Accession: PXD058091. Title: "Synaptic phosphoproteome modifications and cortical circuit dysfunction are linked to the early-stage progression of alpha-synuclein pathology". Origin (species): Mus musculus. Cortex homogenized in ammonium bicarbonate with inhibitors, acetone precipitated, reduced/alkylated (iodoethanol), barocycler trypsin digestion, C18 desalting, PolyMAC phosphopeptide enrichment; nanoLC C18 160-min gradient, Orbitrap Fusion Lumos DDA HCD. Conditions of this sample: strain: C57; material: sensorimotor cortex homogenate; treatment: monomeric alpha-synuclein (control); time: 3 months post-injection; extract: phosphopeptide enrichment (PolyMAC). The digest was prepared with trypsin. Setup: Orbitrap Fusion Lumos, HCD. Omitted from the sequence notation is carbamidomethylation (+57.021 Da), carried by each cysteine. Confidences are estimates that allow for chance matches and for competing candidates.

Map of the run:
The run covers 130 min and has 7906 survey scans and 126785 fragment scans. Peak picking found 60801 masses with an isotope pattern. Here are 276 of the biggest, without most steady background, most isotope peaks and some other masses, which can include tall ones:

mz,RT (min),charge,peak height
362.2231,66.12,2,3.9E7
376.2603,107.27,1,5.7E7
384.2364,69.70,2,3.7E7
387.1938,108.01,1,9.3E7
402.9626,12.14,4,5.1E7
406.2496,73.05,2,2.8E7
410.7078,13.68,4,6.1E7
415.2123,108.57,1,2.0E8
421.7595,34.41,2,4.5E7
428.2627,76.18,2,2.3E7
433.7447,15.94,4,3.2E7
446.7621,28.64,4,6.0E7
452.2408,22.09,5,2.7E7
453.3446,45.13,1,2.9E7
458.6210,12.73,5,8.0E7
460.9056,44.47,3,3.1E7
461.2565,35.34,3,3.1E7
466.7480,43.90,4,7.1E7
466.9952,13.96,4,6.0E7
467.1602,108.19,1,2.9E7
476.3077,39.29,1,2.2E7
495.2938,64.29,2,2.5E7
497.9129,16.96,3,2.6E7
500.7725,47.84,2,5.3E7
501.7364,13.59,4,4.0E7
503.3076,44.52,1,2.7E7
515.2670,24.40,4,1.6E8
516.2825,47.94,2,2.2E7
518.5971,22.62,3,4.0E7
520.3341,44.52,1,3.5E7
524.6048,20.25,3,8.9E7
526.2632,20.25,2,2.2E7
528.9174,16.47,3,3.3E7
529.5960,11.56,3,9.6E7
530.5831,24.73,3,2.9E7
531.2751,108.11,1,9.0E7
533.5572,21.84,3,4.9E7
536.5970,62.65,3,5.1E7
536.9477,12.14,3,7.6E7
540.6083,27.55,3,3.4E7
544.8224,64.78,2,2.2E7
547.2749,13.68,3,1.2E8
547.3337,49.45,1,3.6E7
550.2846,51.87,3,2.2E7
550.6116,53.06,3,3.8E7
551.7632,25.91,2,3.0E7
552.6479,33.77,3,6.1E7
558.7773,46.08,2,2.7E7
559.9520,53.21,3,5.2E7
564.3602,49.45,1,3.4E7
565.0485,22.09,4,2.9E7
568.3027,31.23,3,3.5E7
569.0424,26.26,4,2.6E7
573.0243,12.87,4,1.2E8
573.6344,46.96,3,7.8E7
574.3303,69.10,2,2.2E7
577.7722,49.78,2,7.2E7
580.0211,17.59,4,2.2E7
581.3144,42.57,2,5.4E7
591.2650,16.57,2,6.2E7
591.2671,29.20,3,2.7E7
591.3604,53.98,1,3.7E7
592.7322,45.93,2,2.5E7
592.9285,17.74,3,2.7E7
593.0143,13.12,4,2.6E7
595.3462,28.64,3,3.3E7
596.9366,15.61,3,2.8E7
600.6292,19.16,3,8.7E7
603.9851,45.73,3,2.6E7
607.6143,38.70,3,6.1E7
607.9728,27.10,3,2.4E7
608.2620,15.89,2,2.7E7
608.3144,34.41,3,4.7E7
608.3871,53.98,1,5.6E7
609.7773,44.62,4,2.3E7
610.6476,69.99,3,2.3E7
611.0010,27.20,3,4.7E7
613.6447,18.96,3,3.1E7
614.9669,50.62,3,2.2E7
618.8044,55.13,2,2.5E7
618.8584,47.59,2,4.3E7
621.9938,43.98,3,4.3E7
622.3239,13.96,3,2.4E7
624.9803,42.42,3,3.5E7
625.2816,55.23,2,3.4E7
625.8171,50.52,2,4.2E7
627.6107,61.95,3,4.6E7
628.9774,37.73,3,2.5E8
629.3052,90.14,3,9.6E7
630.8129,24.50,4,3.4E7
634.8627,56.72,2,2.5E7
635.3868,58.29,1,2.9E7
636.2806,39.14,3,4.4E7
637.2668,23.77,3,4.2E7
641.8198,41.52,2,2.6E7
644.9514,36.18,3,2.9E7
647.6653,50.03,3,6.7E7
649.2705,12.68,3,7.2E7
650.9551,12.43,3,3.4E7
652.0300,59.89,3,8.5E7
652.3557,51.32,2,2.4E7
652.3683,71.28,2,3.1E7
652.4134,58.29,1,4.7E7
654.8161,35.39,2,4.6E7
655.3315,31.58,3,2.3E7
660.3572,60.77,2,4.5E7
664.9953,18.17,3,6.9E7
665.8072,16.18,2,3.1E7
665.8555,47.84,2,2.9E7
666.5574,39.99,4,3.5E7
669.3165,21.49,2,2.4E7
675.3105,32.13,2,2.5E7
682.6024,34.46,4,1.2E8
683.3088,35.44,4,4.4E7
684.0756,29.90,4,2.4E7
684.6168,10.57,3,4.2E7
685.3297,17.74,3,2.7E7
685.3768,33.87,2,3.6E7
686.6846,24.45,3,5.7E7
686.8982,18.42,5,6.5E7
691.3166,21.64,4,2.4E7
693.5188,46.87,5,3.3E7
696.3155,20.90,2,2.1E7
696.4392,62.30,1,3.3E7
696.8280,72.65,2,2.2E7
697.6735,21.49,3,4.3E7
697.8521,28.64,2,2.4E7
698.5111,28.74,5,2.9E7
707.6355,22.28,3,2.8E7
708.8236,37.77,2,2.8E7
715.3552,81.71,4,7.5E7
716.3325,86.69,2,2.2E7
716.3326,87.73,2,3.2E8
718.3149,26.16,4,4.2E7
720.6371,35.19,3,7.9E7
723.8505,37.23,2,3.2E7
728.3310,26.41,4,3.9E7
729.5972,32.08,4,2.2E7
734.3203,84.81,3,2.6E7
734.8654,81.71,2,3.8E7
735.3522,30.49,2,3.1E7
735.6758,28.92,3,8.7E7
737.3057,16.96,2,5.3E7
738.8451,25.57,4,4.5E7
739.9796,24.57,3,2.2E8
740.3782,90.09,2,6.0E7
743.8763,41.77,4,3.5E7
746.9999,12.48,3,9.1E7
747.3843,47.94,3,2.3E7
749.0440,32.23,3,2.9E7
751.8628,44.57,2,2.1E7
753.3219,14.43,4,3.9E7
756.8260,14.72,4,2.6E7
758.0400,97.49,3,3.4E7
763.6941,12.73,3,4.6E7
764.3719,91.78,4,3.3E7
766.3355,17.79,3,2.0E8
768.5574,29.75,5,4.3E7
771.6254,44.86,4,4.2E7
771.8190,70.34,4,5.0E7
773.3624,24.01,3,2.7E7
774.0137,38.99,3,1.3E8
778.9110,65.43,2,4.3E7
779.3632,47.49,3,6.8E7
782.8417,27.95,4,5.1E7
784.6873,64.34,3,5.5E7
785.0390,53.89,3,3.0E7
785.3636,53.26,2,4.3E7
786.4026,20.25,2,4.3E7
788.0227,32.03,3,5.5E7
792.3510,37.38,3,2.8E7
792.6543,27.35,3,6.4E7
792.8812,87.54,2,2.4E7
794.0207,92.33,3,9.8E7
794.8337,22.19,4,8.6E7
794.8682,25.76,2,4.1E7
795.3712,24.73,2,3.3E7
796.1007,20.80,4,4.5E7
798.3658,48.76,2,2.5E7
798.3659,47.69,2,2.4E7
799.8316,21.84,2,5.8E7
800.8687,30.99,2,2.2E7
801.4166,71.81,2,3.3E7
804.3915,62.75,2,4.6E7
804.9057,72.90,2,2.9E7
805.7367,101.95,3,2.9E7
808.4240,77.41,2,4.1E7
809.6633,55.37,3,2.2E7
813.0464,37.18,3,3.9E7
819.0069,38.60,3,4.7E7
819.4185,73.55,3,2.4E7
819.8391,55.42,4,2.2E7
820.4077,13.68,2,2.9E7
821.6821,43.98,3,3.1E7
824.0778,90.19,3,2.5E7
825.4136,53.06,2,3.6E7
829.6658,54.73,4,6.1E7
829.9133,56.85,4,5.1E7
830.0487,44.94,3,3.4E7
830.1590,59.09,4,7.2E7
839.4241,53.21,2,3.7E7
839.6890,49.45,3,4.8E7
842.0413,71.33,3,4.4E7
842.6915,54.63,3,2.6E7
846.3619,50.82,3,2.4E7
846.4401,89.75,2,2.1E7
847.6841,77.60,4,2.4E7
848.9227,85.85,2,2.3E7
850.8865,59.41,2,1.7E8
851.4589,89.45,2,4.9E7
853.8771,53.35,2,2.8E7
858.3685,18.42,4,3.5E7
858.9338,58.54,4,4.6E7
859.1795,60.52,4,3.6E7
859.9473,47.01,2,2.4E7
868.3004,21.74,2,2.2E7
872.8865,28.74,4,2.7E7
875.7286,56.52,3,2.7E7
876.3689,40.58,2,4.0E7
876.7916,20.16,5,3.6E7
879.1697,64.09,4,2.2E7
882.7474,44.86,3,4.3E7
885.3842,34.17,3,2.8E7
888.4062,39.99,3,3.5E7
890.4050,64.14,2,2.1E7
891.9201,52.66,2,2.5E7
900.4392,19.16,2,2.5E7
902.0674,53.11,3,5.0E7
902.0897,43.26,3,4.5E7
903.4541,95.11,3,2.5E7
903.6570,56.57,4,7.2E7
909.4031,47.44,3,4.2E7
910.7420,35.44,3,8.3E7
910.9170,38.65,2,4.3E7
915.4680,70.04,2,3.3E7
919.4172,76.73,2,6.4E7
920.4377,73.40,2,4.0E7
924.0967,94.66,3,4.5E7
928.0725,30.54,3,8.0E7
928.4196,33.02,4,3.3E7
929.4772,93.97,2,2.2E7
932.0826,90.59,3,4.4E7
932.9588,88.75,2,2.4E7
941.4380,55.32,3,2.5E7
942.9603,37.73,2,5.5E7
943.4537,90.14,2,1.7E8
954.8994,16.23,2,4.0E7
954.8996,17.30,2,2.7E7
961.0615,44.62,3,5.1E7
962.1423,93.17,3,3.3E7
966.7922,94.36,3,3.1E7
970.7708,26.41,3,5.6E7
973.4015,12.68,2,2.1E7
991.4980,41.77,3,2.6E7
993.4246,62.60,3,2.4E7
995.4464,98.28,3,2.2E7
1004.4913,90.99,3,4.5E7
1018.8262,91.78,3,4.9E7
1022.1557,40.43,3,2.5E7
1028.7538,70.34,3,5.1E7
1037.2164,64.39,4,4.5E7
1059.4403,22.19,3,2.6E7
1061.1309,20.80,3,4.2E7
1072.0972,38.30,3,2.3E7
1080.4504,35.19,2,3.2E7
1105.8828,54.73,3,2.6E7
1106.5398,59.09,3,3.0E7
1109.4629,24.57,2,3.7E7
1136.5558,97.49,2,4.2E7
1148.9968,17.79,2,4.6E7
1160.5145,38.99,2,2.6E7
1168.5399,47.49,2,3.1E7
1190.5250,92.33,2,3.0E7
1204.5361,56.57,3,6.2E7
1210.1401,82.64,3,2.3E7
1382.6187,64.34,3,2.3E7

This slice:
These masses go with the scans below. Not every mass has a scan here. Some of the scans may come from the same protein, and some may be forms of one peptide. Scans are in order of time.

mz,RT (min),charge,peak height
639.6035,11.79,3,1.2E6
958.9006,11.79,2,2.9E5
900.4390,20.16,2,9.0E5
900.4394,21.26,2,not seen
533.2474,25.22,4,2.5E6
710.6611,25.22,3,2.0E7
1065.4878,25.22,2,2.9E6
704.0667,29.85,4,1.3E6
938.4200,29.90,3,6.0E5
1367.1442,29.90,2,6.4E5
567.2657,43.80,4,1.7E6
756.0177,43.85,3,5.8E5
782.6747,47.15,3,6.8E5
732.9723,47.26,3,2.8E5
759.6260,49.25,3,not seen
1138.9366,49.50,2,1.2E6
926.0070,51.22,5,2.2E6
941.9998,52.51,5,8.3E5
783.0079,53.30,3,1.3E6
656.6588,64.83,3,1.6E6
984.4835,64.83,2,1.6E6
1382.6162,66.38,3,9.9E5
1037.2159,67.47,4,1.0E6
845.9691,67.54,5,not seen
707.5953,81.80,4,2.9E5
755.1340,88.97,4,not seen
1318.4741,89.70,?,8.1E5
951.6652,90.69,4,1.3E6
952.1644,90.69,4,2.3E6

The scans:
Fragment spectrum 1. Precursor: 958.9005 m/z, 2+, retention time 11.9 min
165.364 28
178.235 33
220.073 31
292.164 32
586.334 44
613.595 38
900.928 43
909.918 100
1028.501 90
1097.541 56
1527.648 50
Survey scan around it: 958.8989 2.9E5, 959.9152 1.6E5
Possible sequences:
#1 YKEDADS[Phospho]PTEDGEKPR (90%)
Source protein: E3 ubiquitin-protein ligase MGRN1 (Mgrn1, Q9D074)
Fragment matches:
292.164  b_2
586.334  y_5
909.918  precursor-98(2+)
1028.501  y_9
1097.541  y_10-98
1527.648  y_14-98

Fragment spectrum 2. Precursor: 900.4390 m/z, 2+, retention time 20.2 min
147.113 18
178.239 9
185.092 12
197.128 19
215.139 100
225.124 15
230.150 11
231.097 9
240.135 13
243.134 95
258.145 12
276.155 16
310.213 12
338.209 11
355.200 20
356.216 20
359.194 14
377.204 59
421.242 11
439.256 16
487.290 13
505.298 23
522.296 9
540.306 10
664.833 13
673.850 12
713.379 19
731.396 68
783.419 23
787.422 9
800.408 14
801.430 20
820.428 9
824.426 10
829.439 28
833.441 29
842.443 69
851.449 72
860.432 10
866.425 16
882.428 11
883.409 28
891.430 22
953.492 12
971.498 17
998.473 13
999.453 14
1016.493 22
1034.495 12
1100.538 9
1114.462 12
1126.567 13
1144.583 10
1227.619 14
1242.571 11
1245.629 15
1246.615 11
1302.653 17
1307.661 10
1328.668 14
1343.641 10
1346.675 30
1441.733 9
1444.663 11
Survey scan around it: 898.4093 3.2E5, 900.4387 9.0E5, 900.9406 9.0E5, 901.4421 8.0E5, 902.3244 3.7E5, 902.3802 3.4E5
Possible sequences:
#1 ELITTKDTS[Phospho]PEKTEK (98%)
Source protein: Microtubule-associated protein 2 (Map2, P20357)
Fragment matches:
147.113  y_1
215.139  a_2
225.124  b_2-18
230.150  internal-TK
231.097  internal-TE
243.134  b_2
258.145  y_2-18
276.155  y_2
338.209  b_3-18
355.200  internal-PEK
356.216  b_3
359.194  y_3-18
377.204  y_3
439.256  b_4-18
487.290  y_4-18
505.298  y_4
540.306  b_5-18
673.850  y_12-98(2+)
713.379  y_6-18
731.396  y_6
783.419  b_7-18
800.408  y_7-98
801.430  b_7
851.449  precursor-98(2+)
891.430  precursor-18(2+)
971.498  b_9-98
999.453  y_8
1016.493  y_9-98
1114.462  y_9
1144.583  y_10-98
1242.571  y_10
1245.629  y_11-98
1346.675  y_12-98
1444.663  y_12

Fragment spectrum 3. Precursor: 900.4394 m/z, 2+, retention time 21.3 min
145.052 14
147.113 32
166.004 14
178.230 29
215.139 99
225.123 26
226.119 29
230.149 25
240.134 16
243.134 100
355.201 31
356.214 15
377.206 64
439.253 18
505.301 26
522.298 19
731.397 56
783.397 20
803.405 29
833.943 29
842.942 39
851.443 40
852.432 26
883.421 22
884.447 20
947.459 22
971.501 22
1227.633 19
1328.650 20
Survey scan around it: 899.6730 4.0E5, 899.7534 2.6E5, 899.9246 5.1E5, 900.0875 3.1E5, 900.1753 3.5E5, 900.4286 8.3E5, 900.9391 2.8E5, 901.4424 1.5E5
Same precursor as scan 2. Recurring here: scan 2's b_2, b_3, y_1, y_3, y_4 and y_6.
Possible sequences:
#1 ELITTKDTS[Phospho]PEKTEK (80%)
Source protein: Microtubule-associated protein 2 (Map2, P20357), if the peptide is right
Fragment matches:
147.113  y_1
215.139  a_2
225.123  b_2-18
230.149  internal-TK
243.134  b_2
355.201  internal-PEK
356.214  b_3
377.206  y_3
439.253  b_4-18
505.301  y_4
731.397  y_6
851.443  precursor-98(2+)
971.501  b_9-98

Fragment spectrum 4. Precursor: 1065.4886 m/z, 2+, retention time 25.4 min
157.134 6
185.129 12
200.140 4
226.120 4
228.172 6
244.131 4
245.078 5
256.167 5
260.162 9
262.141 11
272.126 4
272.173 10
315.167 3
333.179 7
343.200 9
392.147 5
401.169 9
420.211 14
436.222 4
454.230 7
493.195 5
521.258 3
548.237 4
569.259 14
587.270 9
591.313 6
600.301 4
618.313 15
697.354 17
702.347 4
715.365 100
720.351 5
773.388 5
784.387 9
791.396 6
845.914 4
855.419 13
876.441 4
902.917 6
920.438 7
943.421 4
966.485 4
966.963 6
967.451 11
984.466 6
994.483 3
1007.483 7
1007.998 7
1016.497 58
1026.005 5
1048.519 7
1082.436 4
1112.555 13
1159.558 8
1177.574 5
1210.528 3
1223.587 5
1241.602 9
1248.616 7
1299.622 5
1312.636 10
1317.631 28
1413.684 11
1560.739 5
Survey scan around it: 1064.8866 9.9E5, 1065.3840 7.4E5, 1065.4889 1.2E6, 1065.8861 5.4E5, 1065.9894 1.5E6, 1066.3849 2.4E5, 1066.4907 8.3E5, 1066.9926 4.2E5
Possible sequences:
#1 VKDEFTAEKEAS[Phospho]PPTSADK (99%)
Source protein: Microtubule-associated protein 2 (Map2, P20357)
Fragment matches:
228.172  b_2
244.131  y_2-18
245.078  internal-DE
262.141  y_2
315.167  y_3-18
333.179  y_3
343.200  b_3
392.147  internal-DEF
420.211  y_4
454.230  b_4-18
493.195  internal-DEFT
521.258  y_5
569.259  internal-PPTSAD
600.301  y_6-18
618.313  y_6
697.354  y_7-18
702.347  b_6-18
715.365  y_7
720.351  b_6
773.388  b_7-18
784.387  y_8-98
791.396  b_7
855.419  y_9-98
902.917  y_17-98(2+)
920.438  b_8
966.963  y_18-98(2+)
984.466  y_10-98
1016.497  precursor-98(2+)
1082.436  y_10
1112.555  y_11-98
1159.558  b_10-18
1177.574  b_10
1210.528  y_11
1241.602  y_12-98
1248.616  b_11
1312.636  y_13-98
1317.631  b_12-98
1413.684  y_14-98
1560.739  y_15-98

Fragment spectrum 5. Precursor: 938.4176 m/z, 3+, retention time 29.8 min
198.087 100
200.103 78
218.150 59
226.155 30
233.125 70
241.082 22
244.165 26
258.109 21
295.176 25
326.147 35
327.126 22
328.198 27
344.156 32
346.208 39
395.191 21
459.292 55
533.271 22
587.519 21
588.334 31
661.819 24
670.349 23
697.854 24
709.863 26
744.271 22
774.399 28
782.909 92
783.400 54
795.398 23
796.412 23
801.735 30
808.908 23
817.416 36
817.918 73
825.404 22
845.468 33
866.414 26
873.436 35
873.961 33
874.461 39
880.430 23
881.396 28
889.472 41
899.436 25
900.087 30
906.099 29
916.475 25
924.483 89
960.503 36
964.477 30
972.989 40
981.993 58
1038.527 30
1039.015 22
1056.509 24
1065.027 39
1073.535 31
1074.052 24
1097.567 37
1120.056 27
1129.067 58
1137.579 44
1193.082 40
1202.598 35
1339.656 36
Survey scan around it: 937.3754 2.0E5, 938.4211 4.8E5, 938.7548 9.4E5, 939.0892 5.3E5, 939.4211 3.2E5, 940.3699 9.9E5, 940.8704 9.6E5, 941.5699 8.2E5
Possible sequences:
#1 GSAQES[Phospho]LDTIS[Phospho]PKNQHDEKELQAK (85%)
#2 GS[Phospho]AQESLDTIS[Phospho]PKNQHDEKELQAK (10%)
The doubt is over which residue is modified.
Source protein: Microtubule-associated protein 2 (Map2, P20357)
Fragment matches for the leading candidate:
198.087  b_3-18
200.103  internal-AQ
218.150  y_2
226.155  internal-PK
258.109  internal-QE
326.147  b_4-18
327.126  b_4-17
328.198  y_3-18
344.156  b_4
346.208  y_3
459.292  y_4
588.334  y_5
661.819  y_11-17(2+)
774.399  y_13-17(2+)
782.909  y_13(2+)
817.416  y_14-98(2+)
845.468  y_7
866.414  y_14(2+)
873.961  y_15-98(2+)
874.461  y_15-98(2+) M+1
924.483  y_16-98(2+)
960.503  y_8
964.477  y_16-18(2+)
981.993  y_17-98(2+)
1038.527  y_18-98(2+)
1097.567  y_9
1339.656  y_11

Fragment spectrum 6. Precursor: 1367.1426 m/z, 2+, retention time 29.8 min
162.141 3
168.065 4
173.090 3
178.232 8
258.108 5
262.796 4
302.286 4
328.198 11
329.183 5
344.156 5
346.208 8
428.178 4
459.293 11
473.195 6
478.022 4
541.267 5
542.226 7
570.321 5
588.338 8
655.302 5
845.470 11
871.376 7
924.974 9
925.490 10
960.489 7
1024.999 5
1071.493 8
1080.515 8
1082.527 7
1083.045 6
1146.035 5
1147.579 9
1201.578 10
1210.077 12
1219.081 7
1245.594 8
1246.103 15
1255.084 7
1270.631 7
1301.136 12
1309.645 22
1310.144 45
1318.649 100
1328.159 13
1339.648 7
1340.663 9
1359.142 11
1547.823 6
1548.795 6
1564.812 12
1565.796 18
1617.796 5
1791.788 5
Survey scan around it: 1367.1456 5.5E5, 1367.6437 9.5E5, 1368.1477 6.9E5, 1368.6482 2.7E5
Compared with scan 5, this peptide measures about 79.96 Da lighter. The peaks in common include that scan's b_4, y_3, y_4, y_5, y_7, y_8 and y_11.
Possible sequences:
#1 GSAQESLDTIS[Phospho]PKNQHDEKELQAK (60%)
#2 GSAQES[Phospho]LDTISPKNQHDEKELQAK (15%)
#3 GSAQESLDT[Phospho]ISPKNQHDEKELQAK (15%)
The doubt is over which residue is modified.
Source protein: Microtubule-associated protein 2 (Map2, P20357)
Fragment matches for the leading candidate:
328.198  y_3-18
329.183  y_3-17
344.156  b_4
346.208  y_3
459.293  y_4
473.195  b_5
542.226  b_6-18
570.321  y_5-18
588.338  y_5
655.302  b_7-18
845.470  y_7
871.376  b_9-18
960.489  y_8
1071.493  b_11-98
1080.515  y_9-17
1246.103  y_22-98(2+)
1339.648  y_11
1340.663  y_11 M+1
1564.812  y_13

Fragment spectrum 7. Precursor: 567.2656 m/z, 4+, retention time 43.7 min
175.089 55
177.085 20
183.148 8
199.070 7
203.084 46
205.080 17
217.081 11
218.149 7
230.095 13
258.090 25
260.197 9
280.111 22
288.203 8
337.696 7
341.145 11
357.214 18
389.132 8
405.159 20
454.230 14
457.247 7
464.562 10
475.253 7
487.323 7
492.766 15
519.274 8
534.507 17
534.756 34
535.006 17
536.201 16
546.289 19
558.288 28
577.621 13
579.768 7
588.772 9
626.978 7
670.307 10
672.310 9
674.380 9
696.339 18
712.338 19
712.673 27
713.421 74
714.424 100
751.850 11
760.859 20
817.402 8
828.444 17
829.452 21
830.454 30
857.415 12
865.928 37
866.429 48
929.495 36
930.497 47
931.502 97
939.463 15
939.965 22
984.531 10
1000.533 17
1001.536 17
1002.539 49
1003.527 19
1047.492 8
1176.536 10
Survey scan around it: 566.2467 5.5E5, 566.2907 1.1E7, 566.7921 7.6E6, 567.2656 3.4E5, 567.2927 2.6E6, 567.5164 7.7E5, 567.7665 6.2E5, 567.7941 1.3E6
Possible sequences:
#1 MPCFPIESKEEEDKAEQAK (99%)
Source protein: Microtubule-associated protein 2 (Map2, P20357)
Fragment matches:
218.149  y_2
337.696  y_6(2+)
389.132  b_3
405.159  internal-PCF
457.247  y_4-18
464.562  y_12(3+)
475.253  y_4
534.507  y_18(4+)
534.756  y_18(4+) M+1
535.006  y_18(4+) M+2
536.201  b_4
546.289  y_5
577.621  y_15(3+)
579.768  y_10-18(2+)
588.772  y_10(2+)
674.380  y_6
696.339  y_12(2+)
712.338  y_18(3+)
712.673  y_18(3+) M+1
751.850  y_13-18(2+)
760.859  y_13(2+)
817.402  y_14(2+)
857.415  y_15-17(2+)
865.928  y_15(2+)
866.429  y_15(2+) M+1
939.463  y_16(2+)
939.965  y_16(2+) M+1
1047.492  y_9
1176.536  y_10
Likely interfering peptide: MATDPENIIK [z=2] - b_2 203.084, y_2 260.197, y_4 487.323, y_6 713.421, y_7 828.444, y_8 929.495, y_9 1000.533

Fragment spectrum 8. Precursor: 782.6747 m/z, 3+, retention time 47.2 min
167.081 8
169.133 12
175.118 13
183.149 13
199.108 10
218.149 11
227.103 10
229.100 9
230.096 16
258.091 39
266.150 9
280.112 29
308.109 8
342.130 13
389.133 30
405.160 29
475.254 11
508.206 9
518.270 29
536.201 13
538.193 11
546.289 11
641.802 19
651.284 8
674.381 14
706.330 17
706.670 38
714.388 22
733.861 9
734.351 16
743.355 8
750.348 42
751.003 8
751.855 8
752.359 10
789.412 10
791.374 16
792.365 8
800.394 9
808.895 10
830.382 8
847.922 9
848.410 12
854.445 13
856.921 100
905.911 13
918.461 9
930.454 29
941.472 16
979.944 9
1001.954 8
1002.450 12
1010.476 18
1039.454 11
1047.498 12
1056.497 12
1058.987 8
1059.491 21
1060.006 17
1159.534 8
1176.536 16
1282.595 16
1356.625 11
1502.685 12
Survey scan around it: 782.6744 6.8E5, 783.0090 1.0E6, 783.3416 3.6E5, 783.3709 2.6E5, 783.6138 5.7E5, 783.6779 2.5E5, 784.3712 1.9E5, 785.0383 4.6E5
Against scan 7, this peptide measures about 79.97 Da heavier. Shared peaks include scan 7's b_3, b_4, y_2, y_4, y_5, y_6, y_9 and y_10. Shifted by that mass, divided by the ion's charge: that scan's y_15(2+) to 905.911.
Possible sequences:
#1 MPCFPIES[Phospho]KEEEDKAEQAK (99%)
Source protein: Microtubule-associated protein 2 (Map2, P20357)
Fragment matches:
218.149  y_2
229.100  b_2
389.133  b_3
405.160  internal-PCF
475.254  y_4
508.206  a_4
536.201  b_4
546.289  y_5
674.381  y_6
751.855  y_13-98(2+)
752.359  y_13-98(2+) M+1
789.412  y_7
856.921  y_15-98(2+)
905.911  y_15(2+)
918.461  y_8
930.454  y_16-98(2+)
1010.476  y_17-98(2+)
1047.498  y_9
1058.987  y_18-98(2+)
1176.536  y_10
1502.685  y_13-98

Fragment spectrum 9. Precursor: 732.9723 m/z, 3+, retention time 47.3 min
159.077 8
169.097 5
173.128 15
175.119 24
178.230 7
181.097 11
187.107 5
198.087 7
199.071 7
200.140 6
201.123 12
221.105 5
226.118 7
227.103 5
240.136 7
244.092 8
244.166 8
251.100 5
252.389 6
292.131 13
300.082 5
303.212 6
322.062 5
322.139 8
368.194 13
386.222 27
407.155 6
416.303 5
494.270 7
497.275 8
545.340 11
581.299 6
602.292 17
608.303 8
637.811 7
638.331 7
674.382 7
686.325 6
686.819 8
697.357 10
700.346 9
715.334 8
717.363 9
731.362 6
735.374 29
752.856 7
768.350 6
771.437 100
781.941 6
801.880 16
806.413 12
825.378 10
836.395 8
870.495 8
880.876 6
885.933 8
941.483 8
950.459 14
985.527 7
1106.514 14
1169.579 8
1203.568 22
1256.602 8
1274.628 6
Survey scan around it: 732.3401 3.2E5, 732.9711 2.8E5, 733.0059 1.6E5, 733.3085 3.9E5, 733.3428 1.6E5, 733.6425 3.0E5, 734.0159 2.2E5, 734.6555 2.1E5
Possible sequences:
#1 SAYQDYDSDS[Phospho]DVPEELKR (70%)
#2 SAYQDYDS[Phospho]DSDVPEELKR (25%)
The doubt is over which residue is modified.
Source protein: Syndetin (Vps50, Q8CI71)
Fragment matches for the leading candidate:
159.077  b_2
175.119  y_1
200.140  y_3-17(2+)
303.212  y_2
322.139  b_3
386.222  y_6(2+)
407.155  internal-YQD
416.303  y_3
545.340  y_4
674.382  y_5
686.325  y_12-98(2+)
771.437  y_6
825.378  y_14-98(2+)
870.495  y_7
985.527  y_8
1169.579  y_10-98
1256.602  y_11-98

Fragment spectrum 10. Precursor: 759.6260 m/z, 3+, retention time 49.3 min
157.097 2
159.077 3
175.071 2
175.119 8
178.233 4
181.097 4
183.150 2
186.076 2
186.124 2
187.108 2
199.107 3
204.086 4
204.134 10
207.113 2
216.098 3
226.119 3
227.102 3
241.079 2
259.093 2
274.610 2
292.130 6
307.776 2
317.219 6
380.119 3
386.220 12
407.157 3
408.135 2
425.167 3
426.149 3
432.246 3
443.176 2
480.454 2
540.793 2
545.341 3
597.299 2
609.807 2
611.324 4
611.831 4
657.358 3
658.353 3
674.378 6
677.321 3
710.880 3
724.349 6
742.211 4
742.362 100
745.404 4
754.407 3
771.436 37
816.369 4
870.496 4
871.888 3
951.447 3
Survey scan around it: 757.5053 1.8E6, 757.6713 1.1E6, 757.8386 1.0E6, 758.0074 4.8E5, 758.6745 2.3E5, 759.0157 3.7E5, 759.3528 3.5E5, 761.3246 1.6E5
Possible sequences:
#1 SAYQDYDS[Phospho]DS[Phospho]DVPEELKR (15%)
#2 SAY[Phospho]QDYDS[Phospho]DSDVPEELKR (15%)
#3 SAYQDY[Phospho]DS[Phospho]DSDVPEELKR (15%)
#4 SAY[Phospho]QDYDSDS[Phospho]DVPEELKR (10%)
The doubt is over which residue is modified.
Source protein: Syndetin (Vps50, Q8CI71), if the peptide is right
Fragment matches for the leading candidate:
159.077  b_2
175.119  y_1
386.220  y_6(2+)
407.157  internal-YQD
545.341  y_4
657.358  y_5-17
674.378  y_5
754.407  y_6-17
771.436  y_6
870.496  y_7

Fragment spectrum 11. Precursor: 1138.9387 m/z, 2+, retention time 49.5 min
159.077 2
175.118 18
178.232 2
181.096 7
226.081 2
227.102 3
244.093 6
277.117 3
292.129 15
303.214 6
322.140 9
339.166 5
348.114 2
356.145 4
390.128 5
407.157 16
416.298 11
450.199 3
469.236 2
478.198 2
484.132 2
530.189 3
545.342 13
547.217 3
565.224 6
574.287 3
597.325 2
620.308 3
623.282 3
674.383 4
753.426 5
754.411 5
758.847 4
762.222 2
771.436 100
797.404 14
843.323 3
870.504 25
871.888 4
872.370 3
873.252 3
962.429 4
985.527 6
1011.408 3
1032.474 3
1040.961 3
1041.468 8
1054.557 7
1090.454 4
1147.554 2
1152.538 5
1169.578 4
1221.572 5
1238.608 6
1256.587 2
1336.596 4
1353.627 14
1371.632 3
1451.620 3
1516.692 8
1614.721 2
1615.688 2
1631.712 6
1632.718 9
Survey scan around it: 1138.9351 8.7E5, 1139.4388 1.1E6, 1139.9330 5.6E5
Possible sequences:
#1 SAYQDYDS[Phospho]DS[Phospho]DVPEELKR (90%)
#2 SAYQDY[Phospho]DSDS[Phospho]DVPEELKR (10%)
The doubt is over which residue is modified.
Source protein: Syndetin (Vps50, Q8CI71)
Fragment matches for the leading candidate:
159.077  b_2
175.118  y_1
227.102  internal-PE
244.093  internal-QD
292.129  internal-YQ
303.214  y_2
322.140  b_3
356.145  internal-PEE
407.157  internal-YQD
416.298  y_3
450.199  b_4
545.342  y_4
547.217  b_5-18
565.224  b_5
597.325  internal-PEELK
674.383  y_5
753.426  y_6-18
754.411  y_6-17
771.436  y_6
843.323  b_7
870.504  y_7
985.527  y_8
1054.557  y_9-98
1152.538  y_9
1169.578  y_10-98
1336.596  y_11-98
1451.620  y_12-98

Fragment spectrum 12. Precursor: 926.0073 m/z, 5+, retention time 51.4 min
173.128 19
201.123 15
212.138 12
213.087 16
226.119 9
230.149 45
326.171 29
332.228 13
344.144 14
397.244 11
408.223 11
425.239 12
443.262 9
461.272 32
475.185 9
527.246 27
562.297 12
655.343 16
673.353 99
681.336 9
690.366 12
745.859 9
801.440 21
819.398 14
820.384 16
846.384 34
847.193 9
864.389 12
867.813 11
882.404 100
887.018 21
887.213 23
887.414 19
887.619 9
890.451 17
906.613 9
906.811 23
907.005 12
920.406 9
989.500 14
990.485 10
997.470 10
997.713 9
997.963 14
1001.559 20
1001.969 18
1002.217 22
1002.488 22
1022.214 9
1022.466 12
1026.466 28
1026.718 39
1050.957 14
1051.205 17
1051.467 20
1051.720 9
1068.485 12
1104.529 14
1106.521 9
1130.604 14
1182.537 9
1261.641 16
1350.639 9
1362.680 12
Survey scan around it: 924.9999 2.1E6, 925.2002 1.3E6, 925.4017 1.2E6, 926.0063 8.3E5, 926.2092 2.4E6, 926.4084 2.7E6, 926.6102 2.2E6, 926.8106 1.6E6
Possible sequences:
#1 VTKPDLVHQEAVDKEES[Phospho]YES[Phospho]SGEHES[Phospho]LTMESLKPDEGKK (5%)
#2 VTKPDLVHQEAVDKEES[Phospho]YESS[Phospho]GEHES[Phospho]LTMESLKPDEGKK (5%)
#3 VTKPDLVHQEAVDKEES[Phospho]YES[Phospho]S[Phospho]GEHESLTMESLKPDEGKK (5%)
#4 VTKPDLVHQEAVDKEESYES[Phospho]S[Phospho]GEHES[Phospho]LTMESLKPDEGKK (5%)
The doubt is over which residue is modified.
Source protein: Microtubule-associated protein 2 (Map2, P20357), if the peptide is right
Fragment matches for the leading candidate:
173.128  a_2
201.123  b_2
326.171  internal-PDL
332.228  y_3
425.239  internal-PDLV
443.262  y_4-18
461.272  y_4
527.246  internal-PDEGK
562.297  internal-PDLVH
655.343  y_6-18
673.353  y_6
801.440  y_7
1001.559  y_9
1130.604  y_10
1261.641  y_11
1362.680  y_12

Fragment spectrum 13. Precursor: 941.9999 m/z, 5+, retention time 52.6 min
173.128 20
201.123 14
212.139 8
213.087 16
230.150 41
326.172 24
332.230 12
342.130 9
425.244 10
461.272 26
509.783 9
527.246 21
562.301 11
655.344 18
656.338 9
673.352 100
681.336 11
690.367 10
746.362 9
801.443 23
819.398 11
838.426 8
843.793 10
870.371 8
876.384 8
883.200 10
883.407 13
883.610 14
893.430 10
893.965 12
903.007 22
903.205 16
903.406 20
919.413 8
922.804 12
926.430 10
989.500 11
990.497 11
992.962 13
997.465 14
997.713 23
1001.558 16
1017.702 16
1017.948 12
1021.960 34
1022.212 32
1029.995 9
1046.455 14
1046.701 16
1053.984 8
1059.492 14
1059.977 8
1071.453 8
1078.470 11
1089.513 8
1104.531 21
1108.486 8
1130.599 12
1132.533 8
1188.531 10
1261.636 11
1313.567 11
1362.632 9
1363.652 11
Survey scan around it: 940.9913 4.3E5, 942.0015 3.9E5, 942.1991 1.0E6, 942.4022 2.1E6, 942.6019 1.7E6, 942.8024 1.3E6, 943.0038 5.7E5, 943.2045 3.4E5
Possible sequences: no peptide assigned

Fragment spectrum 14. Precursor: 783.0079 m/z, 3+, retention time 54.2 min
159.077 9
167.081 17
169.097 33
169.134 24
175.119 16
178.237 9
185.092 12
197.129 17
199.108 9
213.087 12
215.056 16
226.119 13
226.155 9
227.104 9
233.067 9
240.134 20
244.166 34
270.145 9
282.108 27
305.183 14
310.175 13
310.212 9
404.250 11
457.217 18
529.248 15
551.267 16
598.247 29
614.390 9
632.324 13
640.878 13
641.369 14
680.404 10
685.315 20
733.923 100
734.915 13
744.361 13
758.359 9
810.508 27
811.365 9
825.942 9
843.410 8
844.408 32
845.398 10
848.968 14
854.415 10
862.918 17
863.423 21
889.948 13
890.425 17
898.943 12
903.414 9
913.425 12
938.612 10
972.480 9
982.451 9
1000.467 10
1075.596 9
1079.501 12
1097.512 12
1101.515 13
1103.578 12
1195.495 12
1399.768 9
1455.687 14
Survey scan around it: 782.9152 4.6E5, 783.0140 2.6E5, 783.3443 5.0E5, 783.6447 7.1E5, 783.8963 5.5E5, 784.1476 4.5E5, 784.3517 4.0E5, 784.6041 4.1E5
Possible sequences:
#1 DGS[Phospho]PDAPATPEKEEVAFSEYK (85%)
#2 DGSPDAPAT[Phospho]PEKEEVAFSEYK (5%)
The doubt is over which residue is modified.
Source protein: Microtubule-associated protein 2 (Map2, P20357)
Fragment matches for the leading candidate:
310.175  y_2
551.267  y_9(2+)
744.361  y_6
843.410  y_7
854.415  y_15-17(2+)
862.918  y_15(2+)
863.423  y_15(2+) M+1
972.480  y_8
1101.515  y_9
1455.687  y_12

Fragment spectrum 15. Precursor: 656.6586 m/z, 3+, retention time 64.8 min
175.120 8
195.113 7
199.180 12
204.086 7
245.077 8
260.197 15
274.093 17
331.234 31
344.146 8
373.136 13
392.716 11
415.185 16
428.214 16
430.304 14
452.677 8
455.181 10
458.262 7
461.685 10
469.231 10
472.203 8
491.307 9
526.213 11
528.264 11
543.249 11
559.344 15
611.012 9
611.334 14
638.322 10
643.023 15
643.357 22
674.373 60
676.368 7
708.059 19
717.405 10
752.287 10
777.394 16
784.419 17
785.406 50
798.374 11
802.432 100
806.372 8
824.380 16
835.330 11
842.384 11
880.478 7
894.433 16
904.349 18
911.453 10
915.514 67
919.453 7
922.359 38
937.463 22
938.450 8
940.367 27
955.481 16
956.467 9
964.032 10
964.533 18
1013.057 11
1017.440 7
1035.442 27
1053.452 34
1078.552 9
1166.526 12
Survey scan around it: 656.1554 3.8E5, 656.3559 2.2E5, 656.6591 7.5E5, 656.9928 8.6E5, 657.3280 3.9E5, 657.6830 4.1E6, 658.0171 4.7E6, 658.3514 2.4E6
Possible sequences:
#1 KETS[Phospho]PETSLIQDEVALK (85%)
#2 KET[Phospho]SPETSLIQDEVALK (10%)
The doubt is over which residue is modified.
Source protein: Microtubule-associated protein 2 (Map2, P20357)
Fragment matches for the leading candidate:
245.077  internal-DE
260.197  y_2
331.234  y_3
344.146  internal-DEV
373.136  internal-QDE
392.716  y_7-18(2+)
415.185  internal-PETS
428.214  b_4-98
430.304  y_4
458.262  y_8(2+)
461.685  b_8-18(2+)
472.203  internal-QDEV
528.264  internal-PETSL
559.344  y_5
674.373  y_6
752.287  b_6
784.419  y_7-18
785.406  y_7-17
802.432  y_7
835.330  b_7-18
842.384  b_8-98
915.514  y_8
922.359  b_8-18
940.367  b_8
955.481  b_9-98
1035.442  b_9-18
1053.452  b_9
1166.526  b_10

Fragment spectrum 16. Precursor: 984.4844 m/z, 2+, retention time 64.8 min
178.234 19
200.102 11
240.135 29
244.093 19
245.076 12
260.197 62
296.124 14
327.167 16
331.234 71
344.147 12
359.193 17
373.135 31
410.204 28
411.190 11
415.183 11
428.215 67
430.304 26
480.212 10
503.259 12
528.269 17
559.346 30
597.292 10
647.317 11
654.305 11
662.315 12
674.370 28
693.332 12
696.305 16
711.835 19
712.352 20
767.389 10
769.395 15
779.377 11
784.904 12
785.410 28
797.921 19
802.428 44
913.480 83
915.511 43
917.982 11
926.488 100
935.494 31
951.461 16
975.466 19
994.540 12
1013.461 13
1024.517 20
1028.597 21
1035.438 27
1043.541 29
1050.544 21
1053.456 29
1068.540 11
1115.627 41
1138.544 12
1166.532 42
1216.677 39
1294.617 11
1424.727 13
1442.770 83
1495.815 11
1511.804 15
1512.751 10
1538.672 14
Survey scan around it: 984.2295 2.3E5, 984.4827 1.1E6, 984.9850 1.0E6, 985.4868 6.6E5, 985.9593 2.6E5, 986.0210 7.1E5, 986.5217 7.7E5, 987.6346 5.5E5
The same neutral mass as scan 15, in a different charge state and at about the same time. Shared peaks include that scan's b_10, y_2, y_3, y_4, y_5, y_6, y_7 and y_8.
Possible sequences:
#1 KETS[Phospho]PETSLIQDEVALK (99%)
Source protein: Microtubule-associated protein 2 (Map2, P20357)
Fragment matches:
240.135  b_2-18
244.093  internal-QD
245.076  internal-DE
260.197  y_2
331.234  y_3
344.147  internal-DEV
359.193  b_3
373.135  internal-QDE
415.183  internal-PETS
428.215  b_4-98
430.304  y_4
528.269  internal-PETSL
559.346  y_5
654.305  b_6-98
674.370  y_6
696.305  b_12-18(2+)
785.410  y_7-17
802.428  y_7
915.511  y_8
935.494  precursor-98(2+)
975.466  precursor-18(2+)
1028.597  y_9
1035.438  b_9-18
1053.456  b_9
1068.540  b_10-98
1115.627  y_10
1138.544  a_10
1166.532  b_10
1216.677  y_11
1442.770  y_13
1511.804  y_14-98
1538.672  b_13

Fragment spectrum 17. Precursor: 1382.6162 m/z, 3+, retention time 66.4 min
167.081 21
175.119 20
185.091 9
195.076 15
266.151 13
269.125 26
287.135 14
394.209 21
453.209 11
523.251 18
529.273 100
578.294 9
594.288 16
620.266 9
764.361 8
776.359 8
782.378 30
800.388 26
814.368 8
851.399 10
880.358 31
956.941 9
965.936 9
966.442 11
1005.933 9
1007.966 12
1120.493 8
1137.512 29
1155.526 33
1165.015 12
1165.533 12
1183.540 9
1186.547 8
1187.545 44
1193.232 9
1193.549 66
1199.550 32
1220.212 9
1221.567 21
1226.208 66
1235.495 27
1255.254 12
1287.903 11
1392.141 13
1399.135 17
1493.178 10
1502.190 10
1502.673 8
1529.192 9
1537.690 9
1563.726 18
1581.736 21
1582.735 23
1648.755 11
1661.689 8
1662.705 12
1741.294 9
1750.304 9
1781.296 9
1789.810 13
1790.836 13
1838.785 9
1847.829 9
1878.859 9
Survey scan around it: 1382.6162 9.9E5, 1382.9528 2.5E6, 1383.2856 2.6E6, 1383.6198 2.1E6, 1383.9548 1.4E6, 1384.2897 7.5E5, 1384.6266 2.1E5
Possible sequences:
#1 ASQPSPPAQEAGYSTLAQSYTPDHPSELPEEPSS[Phospho]PQER (45%)
#2 ASQPSPPAQEAGYSTLAQSYTPDHPSELPEEPS[Phospho]SPQER (15%)
The doubt is over which residue is modified.
Source protein: Microtubule-associated protein 2 (Map2, P20357), if the peptide is right
Fragment matches for the leading candidate:
175.119  y_1
266.151  internal-PPA
269.125  b_3-18
287.135  b_3
394.209  internal-PPAQ
453.209  b_5-18
523.251  internal-PPAQE
529.273  y_4
578.294  internal-PSPPAQ
594.288  internal-PPAQEA
782.378  y_7-98
880.358  y_7
956.941  y_17-98(2+)
1005.933  y_17(2+)
1137.512  y_10-98
1235.495  y_10
1563.726  y_14-98
1661.689  y_14
1662.705  y_14 M+1
1781.296  y_32-17(2+)
1789.810  y_32(2+)

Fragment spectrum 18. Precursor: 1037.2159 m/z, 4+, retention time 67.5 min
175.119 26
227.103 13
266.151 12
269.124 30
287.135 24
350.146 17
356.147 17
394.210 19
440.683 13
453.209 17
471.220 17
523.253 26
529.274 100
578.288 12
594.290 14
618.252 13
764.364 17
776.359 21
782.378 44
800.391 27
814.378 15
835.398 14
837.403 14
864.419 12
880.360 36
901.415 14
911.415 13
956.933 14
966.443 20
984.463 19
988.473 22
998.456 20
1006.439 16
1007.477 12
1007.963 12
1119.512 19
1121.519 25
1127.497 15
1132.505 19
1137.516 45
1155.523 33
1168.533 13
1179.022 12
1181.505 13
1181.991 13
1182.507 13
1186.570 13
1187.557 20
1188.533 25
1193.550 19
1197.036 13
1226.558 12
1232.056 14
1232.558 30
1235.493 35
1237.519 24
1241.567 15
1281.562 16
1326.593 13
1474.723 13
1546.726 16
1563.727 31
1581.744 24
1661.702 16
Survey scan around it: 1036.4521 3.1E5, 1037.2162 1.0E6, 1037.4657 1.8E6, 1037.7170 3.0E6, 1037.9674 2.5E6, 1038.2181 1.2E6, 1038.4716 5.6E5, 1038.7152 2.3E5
Possible sequences:
#1 ASQPSPPAQEAGYSTLAQSYTPDHPSELPEEPSS[Phospho]PQER (70%)
#2 ASQPSPPAQEAGYSTLAQSYTPDHPSELPEEPS[Phospho]SPQER (20%)
The doubt is over which residue is modified.
Source protein: Microtubule-associated protein 2 (Map2, P20357)
Fragment matches for the leading candidate:
175.119  y_1
227.103  internal-PE
266.151  internal-PPA
269.124  b_3-18
287.135  b_3
350.146  internal-PDH
356.147  internal-PEE
394.210  internal-PPAQ
440.683  y_7(2+)
453.209  b_5-18
471.220  b_5
523.253  internal-PPAQE
529.274  y_4
594.290  internal-PPAQEA
618.252  y_10(2+)
782.378  y_7-98
864.419  b_9
880.360  y_7
911.415  y_8-98
956.933  y_17-98(2+)
1007.477  y_18-98(2+)
1121.519  b_12
1132.505  y_20-98(2+)
1181.505  y_20(2+)
1232.056  y_22-98(2+)
1232.558  y_22-98(2+) M+1
1235.493  y_10
1326.593  b_26-17(2+)
1563.727  y_14-98
1661.702  y_14

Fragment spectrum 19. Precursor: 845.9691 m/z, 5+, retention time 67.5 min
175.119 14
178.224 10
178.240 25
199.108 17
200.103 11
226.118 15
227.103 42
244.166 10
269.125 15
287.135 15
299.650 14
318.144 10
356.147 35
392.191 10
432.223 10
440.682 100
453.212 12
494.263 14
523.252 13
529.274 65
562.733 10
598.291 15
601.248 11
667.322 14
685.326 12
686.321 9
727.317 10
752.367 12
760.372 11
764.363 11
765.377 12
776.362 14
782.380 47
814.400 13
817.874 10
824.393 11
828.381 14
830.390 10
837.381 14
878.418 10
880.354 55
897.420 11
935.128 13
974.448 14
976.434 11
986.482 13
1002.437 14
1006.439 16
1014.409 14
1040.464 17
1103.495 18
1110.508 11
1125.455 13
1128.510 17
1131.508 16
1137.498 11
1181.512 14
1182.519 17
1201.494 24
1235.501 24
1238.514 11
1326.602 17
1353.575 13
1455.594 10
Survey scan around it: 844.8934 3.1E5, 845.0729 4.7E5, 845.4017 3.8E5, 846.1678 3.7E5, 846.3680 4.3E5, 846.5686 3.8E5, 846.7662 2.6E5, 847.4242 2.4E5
Possible sequences:
#1 ASQPS[Phospho]PPAQEAGYSTLAQSYTPDHPSELPEEPSS[Phospho]PQER (65%)
#2 ASQPSPPAQEAGYSTLAQSYT[Phospho]PDHPSELPEEPSS[Phospho]PQER (10%)
The doubt is over which residue is modified.
Source protein: Microtubule-associated protein 2 (Map2, P20357), if the peptide is right
Fragment matches for the leading candidate:
175.119  y_1
199.108  internal-TP
200.103  internal-AQ
226.118  internal-QP
227.103  internal-PE
269.125  b_3-18
287.135  b_3
299.650  y_5-98(2+)
356.147  internal-PEE
432.223  y_3
440.682  y_7(2+)
453.212  b_5-98
523.252  internal-PPAQE
529.274  y_4
598.291  y_5-98
685.326  y_6-98
782.380  y_7-98
880.354  y_7
1040.464  y_9-98
1103.495  b_12-98
1137.498  y_30(3+)
1181.512  y_20(2+)
1201.494  b_12
1235.501  y_10

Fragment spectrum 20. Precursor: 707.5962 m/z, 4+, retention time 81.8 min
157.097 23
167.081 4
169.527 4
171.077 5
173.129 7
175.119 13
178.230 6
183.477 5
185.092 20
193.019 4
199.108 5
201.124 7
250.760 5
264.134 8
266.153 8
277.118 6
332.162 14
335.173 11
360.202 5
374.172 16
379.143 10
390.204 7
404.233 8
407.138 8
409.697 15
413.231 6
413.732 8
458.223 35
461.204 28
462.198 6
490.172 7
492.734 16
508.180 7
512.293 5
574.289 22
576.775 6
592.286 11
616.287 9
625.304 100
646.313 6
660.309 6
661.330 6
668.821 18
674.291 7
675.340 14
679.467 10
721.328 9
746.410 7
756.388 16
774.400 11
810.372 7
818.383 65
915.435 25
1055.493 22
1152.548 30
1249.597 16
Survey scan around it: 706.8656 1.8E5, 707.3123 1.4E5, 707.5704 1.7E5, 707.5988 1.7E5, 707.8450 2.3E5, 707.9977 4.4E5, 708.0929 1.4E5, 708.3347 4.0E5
Possible sequences: no reliable match

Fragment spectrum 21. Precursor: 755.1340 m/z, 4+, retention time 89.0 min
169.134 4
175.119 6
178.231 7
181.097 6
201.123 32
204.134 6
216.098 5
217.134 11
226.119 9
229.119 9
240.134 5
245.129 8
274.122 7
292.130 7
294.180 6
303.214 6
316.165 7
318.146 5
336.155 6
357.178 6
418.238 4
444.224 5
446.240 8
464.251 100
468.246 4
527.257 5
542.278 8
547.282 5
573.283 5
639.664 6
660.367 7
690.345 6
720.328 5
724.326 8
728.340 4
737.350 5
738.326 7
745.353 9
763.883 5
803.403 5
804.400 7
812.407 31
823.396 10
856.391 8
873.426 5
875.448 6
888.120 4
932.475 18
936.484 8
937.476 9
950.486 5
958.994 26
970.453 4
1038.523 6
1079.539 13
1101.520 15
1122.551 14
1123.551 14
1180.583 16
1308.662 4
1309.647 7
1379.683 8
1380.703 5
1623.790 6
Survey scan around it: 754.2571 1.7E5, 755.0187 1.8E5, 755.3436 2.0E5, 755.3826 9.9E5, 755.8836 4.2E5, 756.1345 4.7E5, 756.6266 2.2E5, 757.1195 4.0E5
Possible sequences:
#1 DLQGMEGEKLPPVPFAQTFGTNLEDRK (99%)
Source protein: Microtubule-associated protein 2 (Map2, P20357)
Fragment matches:
201.123  a_2
216.098  internal-TN
217.134  internal-PF-28
229.119  b_2
245.129  internal-PF
294.180  internal-PPV
303.214  y_2
316.165  internal-PFA
357.178  b_3
418.238  y_3
444.224  internal-PFAQ
547.282  y_4
639.664  y_17(3+)
660.367  y_5
690.345  y_12(2+)
763.883  y_13(2+)
803.403  y_14-18(2+)
812.407  y_14(2+)
875.448  y_7
932.475  y_8
950.486  y_17-17(2+)
958.994  y_17(2+)
1079.539  y_9
1101.520  b_10
1122.551  b_21(2+)
1180.583  y_10
1308.662  y_11
1379.683  y_12
1623.790  y_14
Likely interfering peptide: AAMIWIVGEYAER [z=2] - y_1 175.119, b_3 274.122, b_5 573.283, y_6 724.326, y_7 823.396

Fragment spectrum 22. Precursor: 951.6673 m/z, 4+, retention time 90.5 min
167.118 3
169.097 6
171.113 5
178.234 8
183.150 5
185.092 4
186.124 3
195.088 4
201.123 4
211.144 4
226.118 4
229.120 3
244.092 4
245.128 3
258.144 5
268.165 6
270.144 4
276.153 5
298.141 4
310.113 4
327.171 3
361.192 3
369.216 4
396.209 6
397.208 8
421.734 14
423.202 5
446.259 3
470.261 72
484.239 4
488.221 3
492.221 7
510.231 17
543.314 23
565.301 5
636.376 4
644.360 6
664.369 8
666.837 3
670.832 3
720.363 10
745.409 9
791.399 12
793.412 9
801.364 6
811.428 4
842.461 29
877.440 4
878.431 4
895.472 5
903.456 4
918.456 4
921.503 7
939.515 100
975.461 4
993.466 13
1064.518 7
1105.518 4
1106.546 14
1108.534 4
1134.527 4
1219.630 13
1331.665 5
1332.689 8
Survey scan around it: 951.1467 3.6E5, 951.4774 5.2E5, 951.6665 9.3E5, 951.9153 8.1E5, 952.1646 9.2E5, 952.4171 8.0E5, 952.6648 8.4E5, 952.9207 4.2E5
Possible sequences:
#1 GHDLSPLASDILTNTS[Phospho]GS[Phospho]MDEGDDYLPPTTPAVEK (20%)
#2 GHDLSPLASDILTNT[Phospho]SGS[Phospho]MDEGDDYLPPTTPAVEK (15%)
#3 GHDLSPLASDILTNT[Phospho]S[Phospho]GSMDEGDDYLPPTTPAVEK (15%)
#4 GHDLSPLASDILTNTS[Phospho]GSMDEGDDY[Phospho]LPPTTPAVEK (10%)
The doubt is over which residue is modified.
Source protein: Microtubule-associated protein 2 (Map2, P20357), if the peptide is right
Fragment matches for the leading candidate:
169.097  internal-PA
171.113  internal-AV
183.150  internal-PL-28
185.092  internal-SP
195.088  b_2
201.123  internal-LS
211.144  internal-PL
229.120  internal-DL
258.144  y_2-18
268.165  internal-PAV
270.144  internal-TPA
276.153  y_2
310.113  b_3
369.216  internal-SPLA
396.209  b_8(2+)
397.208  internal-PPTT
421.734  y_8(2+)
423.202  b_4
446.259  y_4
470.261  y_9(2+)
484.239  internal-PLASD
488.221  b_10-18(2+)
492.221  b_5-18
510.231  b_5
543.314  y_5
565.301  internal-PPTTPA
644.360  y_6
720.363  b_7
745.409  y_7
791.399  b_8
842.461  y_8
878.431  b_9
921.503  y_9-18
939.515  y_9
975.461  b_10-18
993.466  b_10
1106.546  b_11
1219.630  b_12

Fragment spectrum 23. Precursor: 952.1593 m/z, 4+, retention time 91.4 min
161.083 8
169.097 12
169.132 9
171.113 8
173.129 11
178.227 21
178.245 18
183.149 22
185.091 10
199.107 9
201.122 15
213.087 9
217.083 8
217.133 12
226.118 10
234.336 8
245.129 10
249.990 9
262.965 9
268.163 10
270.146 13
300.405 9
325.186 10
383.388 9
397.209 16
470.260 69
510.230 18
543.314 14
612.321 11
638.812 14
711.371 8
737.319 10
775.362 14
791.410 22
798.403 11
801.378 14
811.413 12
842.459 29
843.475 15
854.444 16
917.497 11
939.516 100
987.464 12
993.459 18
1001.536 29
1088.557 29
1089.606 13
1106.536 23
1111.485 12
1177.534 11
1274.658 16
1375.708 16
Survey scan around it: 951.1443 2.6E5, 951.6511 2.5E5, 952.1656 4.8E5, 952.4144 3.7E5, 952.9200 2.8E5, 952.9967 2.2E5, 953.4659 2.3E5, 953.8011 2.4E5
Possible sequences:
#1 GHDLSPLASDILT[Phospho]N[Deamidated]TSGSMDEGDDY[Phospho]LPPTTPAVEK with an M+1 precursor (10%)
#2 GHDLSPLASDILTNTS[Phospho]GS[Phospho]MDEGDDYLPPTTPAVEK with an M+2 precursor (5%)
#3 GHDLSPLASDILT[Phospho]NTS[Phospho]GSMDEGDDYLPPTTPAVEK with an M+2 precursor (5%)
#4 GHDLSPLASDILT[Phospho]NTSGS[Phospho]MDEGDDYLPPTTPAVEK with an M+2 precursor (5%)
Source protein: Microtubule-associated protein 2 (Map2, P20357), if the peptide is right
Fragment matches for the leading candidate:
270.146  internal-TPA
397.209  internal-PPTT
470.260  y_9(2+)
510.230  b_5
543.314  y_5
791.410  b_8
842.459  y_8
939.516  y_9
993.459  b_10
1106.536  b_11

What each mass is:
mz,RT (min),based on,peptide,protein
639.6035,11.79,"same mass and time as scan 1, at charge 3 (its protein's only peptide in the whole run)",YKEDADS[Phospho]PTEDGEKPR,Mgrn1 (rests on one peptide)
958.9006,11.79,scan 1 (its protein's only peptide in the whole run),YKEDADS[Phospho]PTEDGEKPR,Mgrn1 (rests on one peptide)
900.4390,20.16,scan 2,ELITTKDTS[Phospho]PEKTEK,Map2
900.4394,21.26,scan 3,ELITTKDTS[Phospho]PEKTEK (uncertain),"Map2, if the peptide is right"
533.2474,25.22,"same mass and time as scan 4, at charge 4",VKDEFTAEKEAS[Phospho]PPTSADK,Map2
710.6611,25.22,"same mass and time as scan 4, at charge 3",VKDEFTAEKEAS[Phospho]PPTSADK,Map2
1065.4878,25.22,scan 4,VKDEFTAEKEAS[Phospho]PPTSADK,Map2
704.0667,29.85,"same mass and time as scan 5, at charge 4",GSAQES[Phospho]LDTIS[Phospho]PKNQHDEKELQAK (site uncertain),Map2
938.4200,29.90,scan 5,GSAQES[Phospho]LDTIS[Phospho]PKNQHDEKELQAK (site uncertain),Map2
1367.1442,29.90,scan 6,GSAQESLDTIS[Phospho]PKNQHDEKELQAK (site uncertain),Map2
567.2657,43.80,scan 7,MPCFPIESKEEEDKAEQAK,Map2
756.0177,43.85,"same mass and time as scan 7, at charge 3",MPCFPIESKEEEDKAEQAK,Map2
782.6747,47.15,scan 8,MPCFPIES[Phospho]KEEEDKAEQAK,Map2
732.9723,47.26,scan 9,SAYQDYDSDS[Phospho]DVPEELKR (site uncertain),Vps50
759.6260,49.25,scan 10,SAYQDYDS[Phospho]DS[Phospho]DVPEELKR (only a guess),"Vps50, if the peptide is right"
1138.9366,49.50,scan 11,SAYQDYDS[Phospho]DS[Phospho]DVPEELKR (site uncertain),Vps50
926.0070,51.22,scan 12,VTKPDLVHQEAVDKEES[Phospho]YES[Phospho]SGEHES[Phospho]LTMESLKPDEGKK (only a guess),"Map2, if the peptide is right"
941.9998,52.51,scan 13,unknown,-
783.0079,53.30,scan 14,DGS[Phospho]PDAPATPEKEEVAFSEYK (site uncertain),Map2
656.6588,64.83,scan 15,KETS[Phospho]PETSLIQDEVALK (site uncertain),Map2
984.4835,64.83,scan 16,KETS[Phospho]PETSLIQDEVALK,Map2
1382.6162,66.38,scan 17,ASQPSPPAQEAGYSTLAQSYTPDHPSELPEEPSS[Phospho]PQER (only a guess),"Map2, if the peptide is right"
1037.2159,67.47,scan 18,ASQPSPPAQEAGYSTLAQSYTPDHPSELPEEPSS[Phospho]PQER (site uncertain),Map2
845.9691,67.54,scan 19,ASQPS[Phospho]PPAQEAGYSTLAQSYTPDHPSELPEEPSS[Phospho]PQER (uncertain),"Map2, if the peptide is right"
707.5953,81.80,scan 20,unknown,-
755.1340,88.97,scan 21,DLQGMEGEKLPPVPFAQTFGTNLEDRK,Map2
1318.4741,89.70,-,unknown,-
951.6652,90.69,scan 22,GHDLSPLASDILTNTS[Phospho]GS[Phospho]MDEGDDYLPPTTPAVEK (only a guess),"Map2, if the peptide is right"
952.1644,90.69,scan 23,GHDLSPLASDILT[Phospho]N[Deamidated]TSGSMDEGDDY[Phospho]LPPTTPAVEK with an M+1 precursor (only a guess),"Map2, if the peptide is right"

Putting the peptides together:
- Scans 2, 4, 5, 6, 7, 8, 14, 15, 16, 18 and 21: 8 peptides of Microtubule-associated protein 2 (Map2, P20357). These scans cover residues 210-236, 598-659, 757-775, 927-945, 1005-1019, 1158-1174 and 1350-1370 of its 1828 residues. Scans 3, 12, 17, 19, 22 and 23 may belong here too.